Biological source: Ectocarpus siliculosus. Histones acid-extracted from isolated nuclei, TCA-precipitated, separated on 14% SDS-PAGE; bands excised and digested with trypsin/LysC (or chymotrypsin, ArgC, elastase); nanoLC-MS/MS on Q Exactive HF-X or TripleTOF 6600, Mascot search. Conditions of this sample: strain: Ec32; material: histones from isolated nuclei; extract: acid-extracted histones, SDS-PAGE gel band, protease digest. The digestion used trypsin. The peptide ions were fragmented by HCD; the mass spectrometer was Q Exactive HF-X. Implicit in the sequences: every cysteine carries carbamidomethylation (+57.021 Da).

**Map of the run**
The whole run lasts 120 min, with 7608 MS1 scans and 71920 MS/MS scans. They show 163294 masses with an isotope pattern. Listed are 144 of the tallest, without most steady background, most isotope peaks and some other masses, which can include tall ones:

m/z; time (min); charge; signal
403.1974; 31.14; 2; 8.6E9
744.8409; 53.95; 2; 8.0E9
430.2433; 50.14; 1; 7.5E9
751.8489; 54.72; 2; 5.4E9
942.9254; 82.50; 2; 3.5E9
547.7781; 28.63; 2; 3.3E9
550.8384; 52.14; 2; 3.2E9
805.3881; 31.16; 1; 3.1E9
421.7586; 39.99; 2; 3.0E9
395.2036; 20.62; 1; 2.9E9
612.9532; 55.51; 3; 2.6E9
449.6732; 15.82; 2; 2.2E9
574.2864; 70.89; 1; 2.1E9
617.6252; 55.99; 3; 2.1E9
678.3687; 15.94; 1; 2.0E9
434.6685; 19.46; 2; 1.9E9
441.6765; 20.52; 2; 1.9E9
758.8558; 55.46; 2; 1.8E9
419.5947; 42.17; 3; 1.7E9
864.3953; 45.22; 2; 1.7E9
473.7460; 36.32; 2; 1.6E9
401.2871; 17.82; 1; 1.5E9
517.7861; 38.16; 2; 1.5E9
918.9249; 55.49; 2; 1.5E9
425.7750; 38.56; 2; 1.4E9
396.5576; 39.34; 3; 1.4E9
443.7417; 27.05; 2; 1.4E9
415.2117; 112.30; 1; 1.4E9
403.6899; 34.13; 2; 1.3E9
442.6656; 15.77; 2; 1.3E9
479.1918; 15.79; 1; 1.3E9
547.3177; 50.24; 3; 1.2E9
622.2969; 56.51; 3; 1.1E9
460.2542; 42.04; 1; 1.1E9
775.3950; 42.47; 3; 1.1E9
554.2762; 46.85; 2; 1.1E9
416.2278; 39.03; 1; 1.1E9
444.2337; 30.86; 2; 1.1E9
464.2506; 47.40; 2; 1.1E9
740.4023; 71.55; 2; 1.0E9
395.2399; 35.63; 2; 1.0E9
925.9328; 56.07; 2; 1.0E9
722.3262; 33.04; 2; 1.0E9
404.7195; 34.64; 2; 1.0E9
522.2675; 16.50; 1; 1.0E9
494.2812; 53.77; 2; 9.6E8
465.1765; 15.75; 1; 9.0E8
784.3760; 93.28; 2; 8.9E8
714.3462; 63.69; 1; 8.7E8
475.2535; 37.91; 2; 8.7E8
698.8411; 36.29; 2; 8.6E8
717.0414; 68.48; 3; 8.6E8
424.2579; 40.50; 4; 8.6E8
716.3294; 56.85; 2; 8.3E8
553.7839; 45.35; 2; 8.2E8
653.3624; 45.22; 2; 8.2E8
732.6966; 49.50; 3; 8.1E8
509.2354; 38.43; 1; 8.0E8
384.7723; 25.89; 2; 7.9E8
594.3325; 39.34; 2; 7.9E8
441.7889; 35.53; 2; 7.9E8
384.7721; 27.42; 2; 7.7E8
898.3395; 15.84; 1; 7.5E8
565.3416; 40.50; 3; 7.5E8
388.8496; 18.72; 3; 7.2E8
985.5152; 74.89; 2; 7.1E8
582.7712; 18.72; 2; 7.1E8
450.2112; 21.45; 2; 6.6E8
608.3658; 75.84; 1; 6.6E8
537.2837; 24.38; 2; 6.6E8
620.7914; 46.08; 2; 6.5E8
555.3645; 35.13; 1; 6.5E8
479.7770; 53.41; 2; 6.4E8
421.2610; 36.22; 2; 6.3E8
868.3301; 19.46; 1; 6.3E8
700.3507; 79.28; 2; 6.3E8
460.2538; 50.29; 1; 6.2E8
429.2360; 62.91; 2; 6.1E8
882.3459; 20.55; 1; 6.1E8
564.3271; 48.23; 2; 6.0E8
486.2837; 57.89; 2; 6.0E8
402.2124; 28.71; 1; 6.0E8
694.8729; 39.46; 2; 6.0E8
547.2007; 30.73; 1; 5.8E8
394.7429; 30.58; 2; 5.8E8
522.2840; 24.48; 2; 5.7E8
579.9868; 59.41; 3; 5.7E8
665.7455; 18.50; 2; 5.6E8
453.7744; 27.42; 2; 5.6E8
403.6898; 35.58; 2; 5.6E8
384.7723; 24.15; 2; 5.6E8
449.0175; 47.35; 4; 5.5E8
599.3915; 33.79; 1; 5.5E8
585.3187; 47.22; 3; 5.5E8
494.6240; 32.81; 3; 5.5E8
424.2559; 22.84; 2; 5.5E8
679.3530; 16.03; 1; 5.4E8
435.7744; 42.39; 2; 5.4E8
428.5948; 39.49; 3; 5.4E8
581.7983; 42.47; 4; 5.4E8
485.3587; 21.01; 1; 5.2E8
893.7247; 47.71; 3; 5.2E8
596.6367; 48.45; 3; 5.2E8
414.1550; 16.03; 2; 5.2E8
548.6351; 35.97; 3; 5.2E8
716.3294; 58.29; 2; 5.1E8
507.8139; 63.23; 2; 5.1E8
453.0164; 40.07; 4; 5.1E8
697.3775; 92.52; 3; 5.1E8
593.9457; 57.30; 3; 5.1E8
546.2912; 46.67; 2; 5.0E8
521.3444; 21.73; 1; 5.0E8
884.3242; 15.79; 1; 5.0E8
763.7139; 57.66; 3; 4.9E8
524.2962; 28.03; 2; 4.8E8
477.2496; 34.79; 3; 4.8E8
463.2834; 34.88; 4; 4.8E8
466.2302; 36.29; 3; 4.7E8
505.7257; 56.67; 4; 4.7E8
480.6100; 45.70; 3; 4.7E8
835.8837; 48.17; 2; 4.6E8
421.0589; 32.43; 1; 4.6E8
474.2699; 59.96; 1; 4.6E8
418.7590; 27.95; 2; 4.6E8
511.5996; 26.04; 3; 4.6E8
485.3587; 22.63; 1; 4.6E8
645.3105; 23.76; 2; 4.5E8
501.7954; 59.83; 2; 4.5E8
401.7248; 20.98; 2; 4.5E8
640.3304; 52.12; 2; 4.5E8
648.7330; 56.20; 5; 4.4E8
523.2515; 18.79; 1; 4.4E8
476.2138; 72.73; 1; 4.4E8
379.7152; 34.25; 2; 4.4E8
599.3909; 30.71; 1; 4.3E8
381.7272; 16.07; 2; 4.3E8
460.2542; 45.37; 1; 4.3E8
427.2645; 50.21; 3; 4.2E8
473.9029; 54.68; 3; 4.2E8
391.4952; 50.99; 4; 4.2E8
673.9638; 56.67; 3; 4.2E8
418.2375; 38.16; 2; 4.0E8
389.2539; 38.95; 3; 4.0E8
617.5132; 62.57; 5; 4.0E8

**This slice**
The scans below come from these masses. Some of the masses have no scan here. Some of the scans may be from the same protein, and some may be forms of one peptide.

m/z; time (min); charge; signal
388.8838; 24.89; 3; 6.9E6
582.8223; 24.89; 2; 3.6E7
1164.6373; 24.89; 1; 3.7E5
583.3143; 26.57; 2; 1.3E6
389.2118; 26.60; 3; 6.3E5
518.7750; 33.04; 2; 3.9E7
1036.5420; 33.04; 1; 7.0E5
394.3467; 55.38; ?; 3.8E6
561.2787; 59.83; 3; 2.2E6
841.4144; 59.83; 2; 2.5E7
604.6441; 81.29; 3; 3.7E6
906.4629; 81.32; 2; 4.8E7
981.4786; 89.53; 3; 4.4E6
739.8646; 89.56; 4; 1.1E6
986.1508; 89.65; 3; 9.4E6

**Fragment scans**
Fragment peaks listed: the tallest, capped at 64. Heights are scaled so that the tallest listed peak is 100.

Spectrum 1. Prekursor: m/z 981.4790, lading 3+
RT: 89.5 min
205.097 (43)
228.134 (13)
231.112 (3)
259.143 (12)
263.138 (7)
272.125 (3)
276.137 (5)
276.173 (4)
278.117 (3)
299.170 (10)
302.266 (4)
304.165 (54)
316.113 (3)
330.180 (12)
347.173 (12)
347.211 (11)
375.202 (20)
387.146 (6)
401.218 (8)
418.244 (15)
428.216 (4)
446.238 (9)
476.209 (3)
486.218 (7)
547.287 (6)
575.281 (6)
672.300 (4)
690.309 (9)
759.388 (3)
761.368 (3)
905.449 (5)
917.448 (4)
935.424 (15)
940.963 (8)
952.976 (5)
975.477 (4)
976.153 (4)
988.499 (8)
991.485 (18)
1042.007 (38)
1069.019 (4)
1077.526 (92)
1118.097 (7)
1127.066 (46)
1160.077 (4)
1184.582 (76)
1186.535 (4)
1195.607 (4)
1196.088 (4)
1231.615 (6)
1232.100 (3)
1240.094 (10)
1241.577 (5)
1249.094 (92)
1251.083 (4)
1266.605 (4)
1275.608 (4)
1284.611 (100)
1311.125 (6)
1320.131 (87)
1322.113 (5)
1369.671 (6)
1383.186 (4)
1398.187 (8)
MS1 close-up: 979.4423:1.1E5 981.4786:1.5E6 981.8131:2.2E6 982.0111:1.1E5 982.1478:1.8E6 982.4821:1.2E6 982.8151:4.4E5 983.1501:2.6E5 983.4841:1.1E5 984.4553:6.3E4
Labelled peaks: 1284.611 (y23^2), 1249.094 (y22^2), 1077.526 (y19^2), 1320.131 (y24^2), 1184.582 (y21^2), 304.165 (b3), 1127.066 (y20^2), 205.097 (b2), 1042.007 (y18^2), 375.202 (b4), 991.485 (y17^2), 418.244 (a5), 935.424 (y8), 228.134 (internal GVA), 1240.094 (y22-H2O^2), 299.170 (internal GVAA), 690.309 (b7), 446.238 (b5), 1398.187 (y26^2), 940.963 (y16^2), 575.281 (b6), 1369.671 (y25^2), 547.287 (a6), 1311.125 (y24-H2O^2), 905.449 (y15^2), 276.173 (a3), 1275.608 (y23-H2O^2), 1069.019 (y19-NH3^2), 672.300 (b7-H2O), 975.477 (precursor-H2O^3), 278.117 (y2), 759.388 (y13^2), 316.113 (internal AED), 272.125 (internal AAE)
Assignment: FGVAAEDVATTAYEIVRVDRDSGELVC (prob. 0.99)

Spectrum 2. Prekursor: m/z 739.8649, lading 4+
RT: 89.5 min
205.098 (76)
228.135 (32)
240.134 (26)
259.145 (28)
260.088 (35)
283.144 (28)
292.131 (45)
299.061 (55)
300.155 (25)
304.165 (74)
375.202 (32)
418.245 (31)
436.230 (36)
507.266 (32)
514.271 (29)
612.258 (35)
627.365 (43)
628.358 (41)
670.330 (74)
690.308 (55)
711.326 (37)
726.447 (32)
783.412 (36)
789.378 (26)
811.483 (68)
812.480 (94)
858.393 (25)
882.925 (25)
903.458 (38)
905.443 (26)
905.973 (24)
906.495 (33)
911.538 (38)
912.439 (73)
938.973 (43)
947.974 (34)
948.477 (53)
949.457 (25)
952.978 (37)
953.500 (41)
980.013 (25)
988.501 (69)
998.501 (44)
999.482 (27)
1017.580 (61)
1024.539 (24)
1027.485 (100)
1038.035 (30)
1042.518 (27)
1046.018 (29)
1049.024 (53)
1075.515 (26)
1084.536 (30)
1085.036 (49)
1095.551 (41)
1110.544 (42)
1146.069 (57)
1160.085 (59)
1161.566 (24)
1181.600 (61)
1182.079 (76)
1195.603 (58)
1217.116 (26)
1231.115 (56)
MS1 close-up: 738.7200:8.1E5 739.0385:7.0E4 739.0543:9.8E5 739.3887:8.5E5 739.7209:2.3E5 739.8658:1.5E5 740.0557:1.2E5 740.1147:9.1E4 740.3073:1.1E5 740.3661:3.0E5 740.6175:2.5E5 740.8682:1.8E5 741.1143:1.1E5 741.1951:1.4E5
Relative to scan 1, this peptide measures about 14.02 Da heavier. Shared peaks include scan 1's b2, b3, b4 and b7. Moved by the same mass, divided by the ion's charge: that scan's y15^2 to 912.439, y16^2 to 947.974, y17^2 to 998.501, y18^2 to 1049.024, y19^2 to 1084.536.
Labelled peaks: 205.098 (b2), 1182.079 (b22-NH3^2), 304.165 (b3), 912.439 (y15^2), 1181.600 (b22-H2O^2), 690.308 (b7), 948.477 (y16^2 13C), 1049.024 (y18^2), 1085.036 (y19^2 13C), 998.501 (y17^2), 938.973 (y16-H2O^2), 903.458 (y15-H2O^2), 260.088 (internal DSG), 947.974 (y16^2), 228.135 (internal GVA), 375.202 (b4), 1084.536 (y19^2), 1075.515 (y19-H2O^2), 789.378 (b8), 300.155 (internal GEL)
Assignment: FGVAAEDVATTAYEIVRVDR[+14.0157]DSGELVC (prob. 0.60); FGVAAEDVATTAYEIVR[+14.0157]VDRDSGELVC (prob. 0.30)
The doubt is over which residue is modified.

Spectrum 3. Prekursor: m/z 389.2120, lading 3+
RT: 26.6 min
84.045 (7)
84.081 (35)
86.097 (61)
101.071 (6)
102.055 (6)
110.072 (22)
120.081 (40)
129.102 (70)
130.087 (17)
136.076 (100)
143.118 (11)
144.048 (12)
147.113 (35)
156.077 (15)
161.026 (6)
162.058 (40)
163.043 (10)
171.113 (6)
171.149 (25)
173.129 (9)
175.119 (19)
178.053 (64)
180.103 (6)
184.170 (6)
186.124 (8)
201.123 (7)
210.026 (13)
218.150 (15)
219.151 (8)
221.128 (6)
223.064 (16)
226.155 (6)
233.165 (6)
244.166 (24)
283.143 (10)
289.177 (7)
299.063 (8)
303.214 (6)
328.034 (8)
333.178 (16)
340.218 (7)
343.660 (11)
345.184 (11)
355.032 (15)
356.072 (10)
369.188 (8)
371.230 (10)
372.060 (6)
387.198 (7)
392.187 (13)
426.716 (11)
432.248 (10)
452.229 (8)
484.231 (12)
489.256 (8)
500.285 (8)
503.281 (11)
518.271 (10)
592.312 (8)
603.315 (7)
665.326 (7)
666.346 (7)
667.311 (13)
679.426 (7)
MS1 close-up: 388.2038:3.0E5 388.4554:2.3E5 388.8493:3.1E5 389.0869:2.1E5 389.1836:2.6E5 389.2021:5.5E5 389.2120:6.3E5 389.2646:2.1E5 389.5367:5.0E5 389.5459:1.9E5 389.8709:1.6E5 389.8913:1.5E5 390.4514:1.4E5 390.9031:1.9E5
Labelled peaks: 136.076 (imm. Y), 129.102 (y1-H2O), 86.097 (imm. L/I), 147.113 (y1), 84.081 (imm. K-NH3), 130.087 (y1-NH3), 333.178 (y3), 218.150 (y2), 503.281 (y5), 432.248 (y4), 283.143 (b3-NH3), 369.188 (b4-H2O), 186.124 (b2), 500.285 (b5), 666.346 (y6), 387.198 (b4), 201.123 (y2-NH3)
Assignment: KGNSLYAVN[+0.9840]AK (prob. 0.99)

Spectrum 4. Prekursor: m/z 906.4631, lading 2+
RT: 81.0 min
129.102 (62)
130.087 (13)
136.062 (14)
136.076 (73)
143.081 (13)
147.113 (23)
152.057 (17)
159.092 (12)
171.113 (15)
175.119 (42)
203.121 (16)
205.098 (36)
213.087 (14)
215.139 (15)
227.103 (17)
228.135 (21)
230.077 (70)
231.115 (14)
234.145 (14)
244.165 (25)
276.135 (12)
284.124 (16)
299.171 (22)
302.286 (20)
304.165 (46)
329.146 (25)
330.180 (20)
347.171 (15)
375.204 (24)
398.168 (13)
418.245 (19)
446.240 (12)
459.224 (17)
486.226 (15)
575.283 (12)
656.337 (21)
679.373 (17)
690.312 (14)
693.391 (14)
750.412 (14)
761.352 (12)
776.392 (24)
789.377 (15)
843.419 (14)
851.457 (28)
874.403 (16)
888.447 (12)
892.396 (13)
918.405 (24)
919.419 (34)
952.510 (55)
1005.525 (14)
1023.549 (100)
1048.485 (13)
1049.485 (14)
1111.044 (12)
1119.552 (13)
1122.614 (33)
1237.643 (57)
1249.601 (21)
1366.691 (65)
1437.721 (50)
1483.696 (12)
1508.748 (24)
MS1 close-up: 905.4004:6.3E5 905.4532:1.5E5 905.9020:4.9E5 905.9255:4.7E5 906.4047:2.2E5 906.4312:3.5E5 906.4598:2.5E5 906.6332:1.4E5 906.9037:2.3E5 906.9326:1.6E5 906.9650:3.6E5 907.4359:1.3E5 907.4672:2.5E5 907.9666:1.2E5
Relative to scan 1, this peptide measures about 1130.50 Da lighter. The peaks in common include scan 1's b2, b3, b4, b5, b6 and b7.
Labelled peaks: 1023.549 (y9), 136.076 (imm. Y), 1366.691 (y12), 1237.643 (y11), 952.510 (y8), 1437.721 (y13), 304.165 (b3), 175.119 (y1), 205.098 (b2), 1122.614 (y10), 851.457 (y7), 375.204 (b4), 1508.748 (y14), 299.171 (internal GVAA), 228.135 (internal GVA), 418.245 (a5), 679.373 (y5), 171.113 (internal VA), 789.377 (b8), 750.412 (y6), 1005.525 (y9-H2O), 690.312 (b7), 143.081 (internal AA), 446.240 (b5), 575.283 (b6)
Assignment: FGVAAEDVATTAYEIVR (prob. 0.99)

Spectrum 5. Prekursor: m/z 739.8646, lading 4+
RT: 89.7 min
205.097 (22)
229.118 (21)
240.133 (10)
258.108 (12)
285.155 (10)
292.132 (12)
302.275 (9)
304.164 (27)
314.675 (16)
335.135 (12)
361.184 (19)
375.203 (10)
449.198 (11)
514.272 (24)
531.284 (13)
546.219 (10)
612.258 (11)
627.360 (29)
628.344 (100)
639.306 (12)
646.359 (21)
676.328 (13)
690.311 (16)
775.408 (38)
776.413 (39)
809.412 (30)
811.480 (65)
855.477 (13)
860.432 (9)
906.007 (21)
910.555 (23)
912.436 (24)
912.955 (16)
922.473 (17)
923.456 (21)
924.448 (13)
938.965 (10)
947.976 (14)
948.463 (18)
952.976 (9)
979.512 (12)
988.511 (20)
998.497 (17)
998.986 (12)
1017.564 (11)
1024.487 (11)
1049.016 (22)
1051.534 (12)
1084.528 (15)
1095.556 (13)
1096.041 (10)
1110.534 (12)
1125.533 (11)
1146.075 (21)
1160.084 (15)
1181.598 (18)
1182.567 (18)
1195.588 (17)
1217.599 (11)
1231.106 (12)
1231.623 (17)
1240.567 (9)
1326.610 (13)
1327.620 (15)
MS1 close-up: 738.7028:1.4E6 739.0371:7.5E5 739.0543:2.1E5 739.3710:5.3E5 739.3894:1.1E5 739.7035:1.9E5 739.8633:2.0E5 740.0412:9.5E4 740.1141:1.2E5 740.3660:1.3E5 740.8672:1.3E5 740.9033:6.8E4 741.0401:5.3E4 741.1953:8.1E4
Labelled peaks: 304.164 (b3), 912.436 (y15^2), 1049.016 (y18^2), 205.097 (b2), 1182.567 (y21-H2O^2), 1181.598 (b22-H2O^2), 998.497 (y17^2), 690.311 (b7), 1084.528 (y19^2), 947.976 (y16^2), 375.203 (b4), 938.965 (y16-H2O^2), 860.432 (b9)
Assignment: FGVAAEDVATTAYEIVR[+14.0157]VDRDSGELVC (prob. 0.45); FGVAAEDVATTAYEIVRVDR[+14.0157]DSGELVC (prob. 0.45)
The doubt is over which residue is modified.
Probably co-isolated: DLYGNIVLSGGTTM[+15.9949]FPGIGER [z=3] - 229.118 (b2), 361.184 (y3), 628.344 (y6), 676.328 (b6), 775.408 (y7)

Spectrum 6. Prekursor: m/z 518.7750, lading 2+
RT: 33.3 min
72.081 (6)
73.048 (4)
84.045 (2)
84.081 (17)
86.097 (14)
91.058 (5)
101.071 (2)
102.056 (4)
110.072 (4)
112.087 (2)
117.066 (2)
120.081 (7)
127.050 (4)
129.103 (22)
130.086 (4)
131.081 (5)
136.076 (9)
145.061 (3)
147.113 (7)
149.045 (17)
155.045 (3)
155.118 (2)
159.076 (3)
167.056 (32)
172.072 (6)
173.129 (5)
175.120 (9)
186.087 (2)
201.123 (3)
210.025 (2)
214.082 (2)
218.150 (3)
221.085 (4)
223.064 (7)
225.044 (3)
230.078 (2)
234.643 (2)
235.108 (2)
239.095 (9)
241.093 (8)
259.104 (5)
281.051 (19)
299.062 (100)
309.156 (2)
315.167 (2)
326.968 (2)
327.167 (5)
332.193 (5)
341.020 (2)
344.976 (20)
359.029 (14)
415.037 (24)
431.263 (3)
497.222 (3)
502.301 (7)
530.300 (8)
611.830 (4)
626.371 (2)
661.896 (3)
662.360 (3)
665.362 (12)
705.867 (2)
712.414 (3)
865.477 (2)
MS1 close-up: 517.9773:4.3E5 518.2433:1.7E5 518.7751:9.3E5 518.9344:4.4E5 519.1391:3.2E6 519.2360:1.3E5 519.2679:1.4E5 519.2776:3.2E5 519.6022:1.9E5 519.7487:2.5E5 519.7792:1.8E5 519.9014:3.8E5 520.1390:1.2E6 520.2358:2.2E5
Labelled peaks: 129.103 (y1-H2O), 84.081 (imm. K-NH3), 86.097 (imm. L/I), 665.362 (y6), 136.076 (imm. Y), 241.093 (b3-H2O), 502.301 (y5), 147.113 (y1), 172.072 (b2), 72.081 (imm. V), 332.193 (y3), 259.104 (b3), 130.086 (y1-NH3), 201.123 (y2-NH3), 218.150 (y2), 155.045 (b2-NH3), 431.263 (y4), 865.477 (y8), 315.167 (y3-NH3)
Assignment: GNSLYAVNAK (prob. 0.99)

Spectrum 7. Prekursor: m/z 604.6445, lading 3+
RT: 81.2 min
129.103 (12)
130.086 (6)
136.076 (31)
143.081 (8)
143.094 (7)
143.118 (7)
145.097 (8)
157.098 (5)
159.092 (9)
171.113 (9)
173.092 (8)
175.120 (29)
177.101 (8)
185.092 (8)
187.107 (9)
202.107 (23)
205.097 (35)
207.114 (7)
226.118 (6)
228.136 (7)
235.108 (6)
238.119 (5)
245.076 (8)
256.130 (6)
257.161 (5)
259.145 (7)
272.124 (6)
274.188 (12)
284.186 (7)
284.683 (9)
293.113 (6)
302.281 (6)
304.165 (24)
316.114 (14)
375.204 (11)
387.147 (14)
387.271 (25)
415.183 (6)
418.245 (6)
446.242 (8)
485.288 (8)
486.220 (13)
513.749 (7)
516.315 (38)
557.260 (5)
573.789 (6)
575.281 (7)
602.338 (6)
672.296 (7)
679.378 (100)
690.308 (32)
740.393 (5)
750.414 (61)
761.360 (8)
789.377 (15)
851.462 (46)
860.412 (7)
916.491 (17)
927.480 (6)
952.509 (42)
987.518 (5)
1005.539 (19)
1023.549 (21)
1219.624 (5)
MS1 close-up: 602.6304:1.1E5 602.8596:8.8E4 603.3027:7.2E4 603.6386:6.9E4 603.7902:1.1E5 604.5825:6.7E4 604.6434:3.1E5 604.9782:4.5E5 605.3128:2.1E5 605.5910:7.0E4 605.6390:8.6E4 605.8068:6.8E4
The same neutral mass as scan 4, at another charge and at about the same time. Recurring here: that scan's b7, b8, y1, y5, y6, y7, y8 and y9.
Labelled peaks: 679.378 (y5), 750.414 (y6), 851.462 (y7), 952.509 (y8), 516.315 (y4), 205.097 (b2), 690.308 (b7), 136.076 (imm. Y), 175.120 (y1), 387.271 (y3), 304.165 (b3), 1023.549 (y9), 1005.539 (y9-H2O), 789.377 (b8), 316.114 (internal AED), 129.103 (internal GV-CO), 274.188 (y2), 375.204 (b4), 171.113 (internal VA), 245.076 (internal ED), 446.242 (b5), 145.097 (internal AT-CO), 173.092 (internal AT), 177.101 (a2), 143.081 (internal AA), 228.136 (internal GVA), 143.118 (internal VA-CO), 672.296 (b7-H2O), 575.281 (b6), 860.412 (b9), 207.114 (internal AY-CO), 235.108 (internal AY), 418.245 (a5), 415.183 (internal AEDV), 293.113 (internal YE), 272.124 (internal AAE), 257.161 (y2-NH3), 1219.624 (y11-H2O), 157.098 (internal GV)
Assignment: FGVAAEDVATTAYEIVR (prob. 0.99)

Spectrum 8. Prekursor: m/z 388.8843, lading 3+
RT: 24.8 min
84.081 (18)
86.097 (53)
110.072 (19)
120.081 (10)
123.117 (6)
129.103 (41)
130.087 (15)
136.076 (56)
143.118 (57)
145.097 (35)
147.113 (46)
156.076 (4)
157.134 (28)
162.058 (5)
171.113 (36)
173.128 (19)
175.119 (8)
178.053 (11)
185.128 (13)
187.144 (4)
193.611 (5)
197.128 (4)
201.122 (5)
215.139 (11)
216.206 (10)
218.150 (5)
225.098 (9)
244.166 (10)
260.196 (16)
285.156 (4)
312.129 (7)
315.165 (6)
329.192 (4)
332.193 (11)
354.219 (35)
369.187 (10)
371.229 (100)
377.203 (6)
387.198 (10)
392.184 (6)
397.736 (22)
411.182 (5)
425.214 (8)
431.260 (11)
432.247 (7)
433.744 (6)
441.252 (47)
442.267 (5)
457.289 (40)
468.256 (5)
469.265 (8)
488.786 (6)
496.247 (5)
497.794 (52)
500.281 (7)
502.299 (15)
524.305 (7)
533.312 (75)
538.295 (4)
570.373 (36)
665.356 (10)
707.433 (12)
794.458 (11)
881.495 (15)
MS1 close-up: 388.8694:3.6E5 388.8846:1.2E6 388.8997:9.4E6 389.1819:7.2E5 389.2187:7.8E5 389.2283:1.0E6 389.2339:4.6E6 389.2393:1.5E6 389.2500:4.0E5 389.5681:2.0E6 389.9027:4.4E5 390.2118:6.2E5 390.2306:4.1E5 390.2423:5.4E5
Against scan 3, the neutral mass is about 0.98 Da lighter. Shared peaks include that scan's b4, b5, y1 and y2. Shifted by that mass: that scan's y3 to 332.193, y4 to 431.260, y5 to 502.299, y6 to 665.356.
Labelled peaks: 136.076 (imm. Y), 86.097 (imm. L/I), 147.113 (y1), 129.103 (y1-H2O), 84.081 (imm. K-NH3), 130.087 (y1-NH3), 502.299 (y5), 431.260 (y4), 332.193 (y3), 369.187 (b4-H2O), 665.356 (y6), 387.198 (b4), 500.281 (b5), 315.165 (y3-NH3), 218.150 (y2), 201.122 (y2-NH3), 285.156 (internal AVN)
Assignment: KGNSLYAVNAK (prob. 0.99)
Probably co-isolated: VALSSHLGRPK [z=3] - 171.113 (b2), 244.166 (y2), 371.229 (b4), 457.289 (y4), 570.373 (y5), 707.433 (y6), 794.458 (y7), 881.495 (y8)

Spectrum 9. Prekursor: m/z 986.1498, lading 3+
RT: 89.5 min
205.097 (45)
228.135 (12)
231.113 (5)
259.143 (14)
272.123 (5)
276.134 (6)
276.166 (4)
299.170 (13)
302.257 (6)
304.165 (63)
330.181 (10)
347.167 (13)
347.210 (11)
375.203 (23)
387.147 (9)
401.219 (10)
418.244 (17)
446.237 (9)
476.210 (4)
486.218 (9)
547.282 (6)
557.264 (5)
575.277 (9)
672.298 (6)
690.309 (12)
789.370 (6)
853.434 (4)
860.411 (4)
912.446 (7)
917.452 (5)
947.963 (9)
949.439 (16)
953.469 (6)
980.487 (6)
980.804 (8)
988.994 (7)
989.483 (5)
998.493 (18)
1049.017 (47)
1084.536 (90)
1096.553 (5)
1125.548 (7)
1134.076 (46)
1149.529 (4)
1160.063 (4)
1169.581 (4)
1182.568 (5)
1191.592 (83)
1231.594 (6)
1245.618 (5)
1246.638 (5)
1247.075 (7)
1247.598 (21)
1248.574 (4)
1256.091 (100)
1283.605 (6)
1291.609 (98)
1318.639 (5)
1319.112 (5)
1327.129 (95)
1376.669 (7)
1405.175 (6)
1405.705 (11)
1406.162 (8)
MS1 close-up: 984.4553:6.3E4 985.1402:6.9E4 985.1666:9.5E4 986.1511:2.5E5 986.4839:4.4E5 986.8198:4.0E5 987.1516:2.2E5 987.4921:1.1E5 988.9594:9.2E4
Compared with scan 1, this peptide measures about 14.01 Da heavier. Shared peaks include scan 1's b2, b3, b4, b5, b6 and b7. Shifted by that mass, divided by the ion's charge: scan 1's y8 to 949.439, y15^2 to 912.446, y16^2 to 947.963, y17^2 to 998.493, y18^2 to 1049.017.
Labelled peaks: 1256.091 (y22^2), 1291.609 (y23^2), 1327.129 (y24^2), 1084.536 (y19^2), 1191.592 (y21^2), 304.165 (b3), 1049.017 (y18^2), 1134.076 (y20^2), 205.097 (b2), 375.203 (b4), 1247.598 (y22-NH3^2), 998.493 (y17^2), 418.244 (a5), 949.439 (y8), 299.170 (internal GVAA), 690.309 (b7), 228.135 (internal GVA), 387.147 (internal AAED), 947.963 (y16^2), 446.237 (b5), 575.277 (b6), 912.446 (y15^2), 1125.548 (y20-NH3^2), 1247.075 (y22-H2O^2), 1376.669 (y25^2), 1283.605 (b24^2), 547.282 (a6), 1405.175 (y26^2), 789.370 (b8), 980.487 (precursor-NH3^3), 672.298 (b7-H2O), 1182.568 (y21-H2O^2), 989.483 (y17-H2O^2), 1318.639 (y24-NH3^2), 272.123 (internal AAE), 557.264 (b6-H2O), 276.166 (a3), 860.411 (b9)
Assignment: FGVAAEDVATTAYEIVRVDR[+14.0157]DSGELVC (prob. 0.95)

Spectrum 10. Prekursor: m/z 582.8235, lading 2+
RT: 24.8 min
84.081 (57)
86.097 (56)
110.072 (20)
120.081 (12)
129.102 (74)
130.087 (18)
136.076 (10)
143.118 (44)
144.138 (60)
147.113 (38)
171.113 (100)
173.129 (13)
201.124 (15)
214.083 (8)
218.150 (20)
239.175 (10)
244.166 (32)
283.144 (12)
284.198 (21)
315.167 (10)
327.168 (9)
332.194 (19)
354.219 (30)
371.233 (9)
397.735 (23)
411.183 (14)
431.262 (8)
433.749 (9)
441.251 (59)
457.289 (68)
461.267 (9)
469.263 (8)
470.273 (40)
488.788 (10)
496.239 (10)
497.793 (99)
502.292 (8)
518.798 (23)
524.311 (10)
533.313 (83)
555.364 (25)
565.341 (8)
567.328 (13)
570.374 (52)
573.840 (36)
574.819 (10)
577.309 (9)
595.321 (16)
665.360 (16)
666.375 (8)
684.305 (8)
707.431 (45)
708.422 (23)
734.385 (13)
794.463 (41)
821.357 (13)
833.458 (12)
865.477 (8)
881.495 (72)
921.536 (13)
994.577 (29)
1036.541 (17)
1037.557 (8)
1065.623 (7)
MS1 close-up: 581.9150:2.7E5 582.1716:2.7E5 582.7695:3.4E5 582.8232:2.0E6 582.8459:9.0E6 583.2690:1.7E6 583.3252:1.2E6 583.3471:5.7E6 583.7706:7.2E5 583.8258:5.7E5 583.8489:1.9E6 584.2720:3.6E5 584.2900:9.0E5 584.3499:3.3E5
The same neutral mass as scan 8, in a different charge state and at about the same time. Recurring here: that scan's y1, y2, y3, y4, y5 and y6.
Labelled peaks: 129.102 (y1-H2O), 84.081 (imm. K-NH3), 86.097 (imm. L/I), 147.113 (y1), 218.150 (y2), 332.194 (y3), 130.087 (y1-NH3), 1036.541 (y10), 665.360 (y6), 201.124 (y2-NH3), 734.385 (b7), 283.144 (b3-NH3), 833.458 (b8), 315.167 (y3-NH3), 136.076 (imm. Y), 502.292 (y5), 865.477 (y8), 431.262 (y4)
Assignment: KGNSLYAVNAK (prob. 0.99)
Probably co-isolated: VALSSHLGRPK [z=2] - 171.113 (b2), 244.166 (y2), 284.198 (b3), 457.289 (y4), 570.374 (y5), 595.321 (b6), 707.431 (y6), 794.463 (y7), 881.495 (y8), 994.577 (y9), 1065.623 (y10)

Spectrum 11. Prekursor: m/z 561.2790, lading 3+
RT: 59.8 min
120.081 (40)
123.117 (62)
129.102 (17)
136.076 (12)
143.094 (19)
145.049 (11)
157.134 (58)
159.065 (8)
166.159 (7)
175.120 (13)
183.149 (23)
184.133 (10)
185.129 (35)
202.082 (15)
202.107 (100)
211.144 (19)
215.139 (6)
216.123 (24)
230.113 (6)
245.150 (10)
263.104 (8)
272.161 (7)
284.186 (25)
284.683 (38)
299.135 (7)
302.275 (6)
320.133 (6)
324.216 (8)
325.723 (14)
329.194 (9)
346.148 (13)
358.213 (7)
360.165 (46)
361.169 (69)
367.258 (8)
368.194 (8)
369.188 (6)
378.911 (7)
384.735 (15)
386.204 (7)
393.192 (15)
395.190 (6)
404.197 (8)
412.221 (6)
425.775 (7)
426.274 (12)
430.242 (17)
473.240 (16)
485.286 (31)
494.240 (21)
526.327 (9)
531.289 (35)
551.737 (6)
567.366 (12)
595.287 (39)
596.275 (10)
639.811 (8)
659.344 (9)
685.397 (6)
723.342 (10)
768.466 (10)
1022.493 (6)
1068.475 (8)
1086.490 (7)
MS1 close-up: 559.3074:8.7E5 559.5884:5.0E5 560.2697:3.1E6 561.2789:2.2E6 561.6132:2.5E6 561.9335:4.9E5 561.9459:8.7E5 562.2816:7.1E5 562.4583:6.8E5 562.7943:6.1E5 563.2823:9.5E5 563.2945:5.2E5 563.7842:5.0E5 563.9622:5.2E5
Labelled peaks: 157.134 (a2), 120.081 (imm. F), 595.287 (y5), 531.289 (y5-CH4SO), 185.129 (b2), 494.240 (y4), 430.242 (y4-CH4SO), 473.240 (internal PLFD), 393.192 (y3), 175.120 (y1), 723.342 (y6), 329.194 (y3-CH4SO), 659.344 (y6-CH4SO), 639.811 (y11-H2O^2), 368.194 (b4-H2O), 1068.475 (y9-H2O), 299.135 (internal SNP), 358.213 (internal PLF), 1086.490 (y9), 386.204 (b4), 272.161 (b3), 1022.493 (y9-CH4SO), 412.221 (internal LSNP)
Assignment: ALSNPLFDTQTTAM[+15.9949]R (prob. 0.99)

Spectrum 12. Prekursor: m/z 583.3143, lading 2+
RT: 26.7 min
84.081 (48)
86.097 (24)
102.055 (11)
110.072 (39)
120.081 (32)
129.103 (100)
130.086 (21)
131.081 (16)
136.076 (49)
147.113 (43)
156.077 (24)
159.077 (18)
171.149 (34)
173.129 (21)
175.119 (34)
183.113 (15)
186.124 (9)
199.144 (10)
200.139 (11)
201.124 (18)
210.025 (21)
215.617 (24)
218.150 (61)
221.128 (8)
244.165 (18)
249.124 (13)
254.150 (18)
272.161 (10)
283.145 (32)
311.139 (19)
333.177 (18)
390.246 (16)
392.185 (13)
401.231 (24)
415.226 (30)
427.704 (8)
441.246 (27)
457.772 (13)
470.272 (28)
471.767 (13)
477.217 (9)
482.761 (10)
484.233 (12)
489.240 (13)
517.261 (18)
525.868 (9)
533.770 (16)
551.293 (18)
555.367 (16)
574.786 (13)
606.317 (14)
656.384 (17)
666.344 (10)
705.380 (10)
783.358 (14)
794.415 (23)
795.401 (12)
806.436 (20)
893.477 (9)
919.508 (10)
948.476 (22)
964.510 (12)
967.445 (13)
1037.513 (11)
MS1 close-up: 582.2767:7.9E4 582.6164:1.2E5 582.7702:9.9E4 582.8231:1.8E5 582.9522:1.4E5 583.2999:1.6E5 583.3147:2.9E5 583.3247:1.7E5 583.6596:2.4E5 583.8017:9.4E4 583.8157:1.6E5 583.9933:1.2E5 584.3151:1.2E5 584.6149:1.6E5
Same neutral mass as scan 3, at another charge and at about the same time. Recurring here: that scan's b2, y1, y2, y3 and y6.
Labelled peaks: 129.103 (y1-H2O), 218.150 (y2), 136.076 (imm. Y), 84.081 (imm. K-NH3), 147.113 (y1), 86.097 (imm. L/I), 948.476 (b9), 130.086 (y1-NH3), 201.124 (y2-NH3), 333.177 (y3), 200.139 (y2-H2O), 1037.513 (y10), 666.344 (y6), 186.124 (b2)
Assignment: KGNSLYAVN[+0.9840]AK (prob. 0.99)

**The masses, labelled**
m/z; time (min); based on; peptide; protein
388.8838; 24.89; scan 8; KGNSLYAVNAK; Superoxide dismutase (D8LPY1)
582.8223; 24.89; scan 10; KGNSLYAVNAK; Superoxide dismutase (D8LPY1)
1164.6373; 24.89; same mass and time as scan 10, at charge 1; KGNSLYAVNAK; Superoxide dismutase (D8LPY1)
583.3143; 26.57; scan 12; KGNSLYAVN[+0.9840]AK; Superoxide dismutase (D8LPY1)
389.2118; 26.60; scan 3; KGNSLYAVN[+0.9840]AK; Superoxide dismutase (D8LPY1)
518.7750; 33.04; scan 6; GNSLYAVNAK; Superoxide dismutase (D8LPY1)
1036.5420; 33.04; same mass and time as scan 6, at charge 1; GNSLYAVNAK; Superoxide dismutase (D8LPY1)
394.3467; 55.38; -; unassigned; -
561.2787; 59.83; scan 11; ALSNPLFDTQTTAM[+15.9949]R; Superoxide dismutase (D8LPY1)
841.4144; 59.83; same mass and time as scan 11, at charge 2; ALSNPLFDTQTTAM[+15.9949]R; Superoxide dismutase (D8LPY1)
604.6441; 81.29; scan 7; FGVAAEDVATTAYEIVR; Superoxide dismutase (D8LPY1)
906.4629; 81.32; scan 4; FGVAAEDVATTAYEIVR; Superoxide dismutase (D8LPY1)
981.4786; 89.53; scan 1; FGVAAEDVATTAYEIVRVDRDSGELVC; Superoxide dismutase (D8LPY1)
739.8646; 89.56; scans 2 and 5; FGVAAEDVATTAYEIVRVDR[+14.0157]DSGELVC (site uncertain); Superoxide dismutase (D8LPY1)
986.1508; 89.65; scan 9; FGVAAEDVATTAYEIVRVDR[+14.0157]DSGELVC; Superoxide dismutase (D8LPY1)

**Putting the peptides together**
- Scans 1, 2, 3, 4, 5, 6, 7, 8, 9, 10, 11 and 12: 5 peptides of Superoxide dismutase (Esi_0056_0049, D8LPY1). These scans cover residues 261-313 of its 313 residues.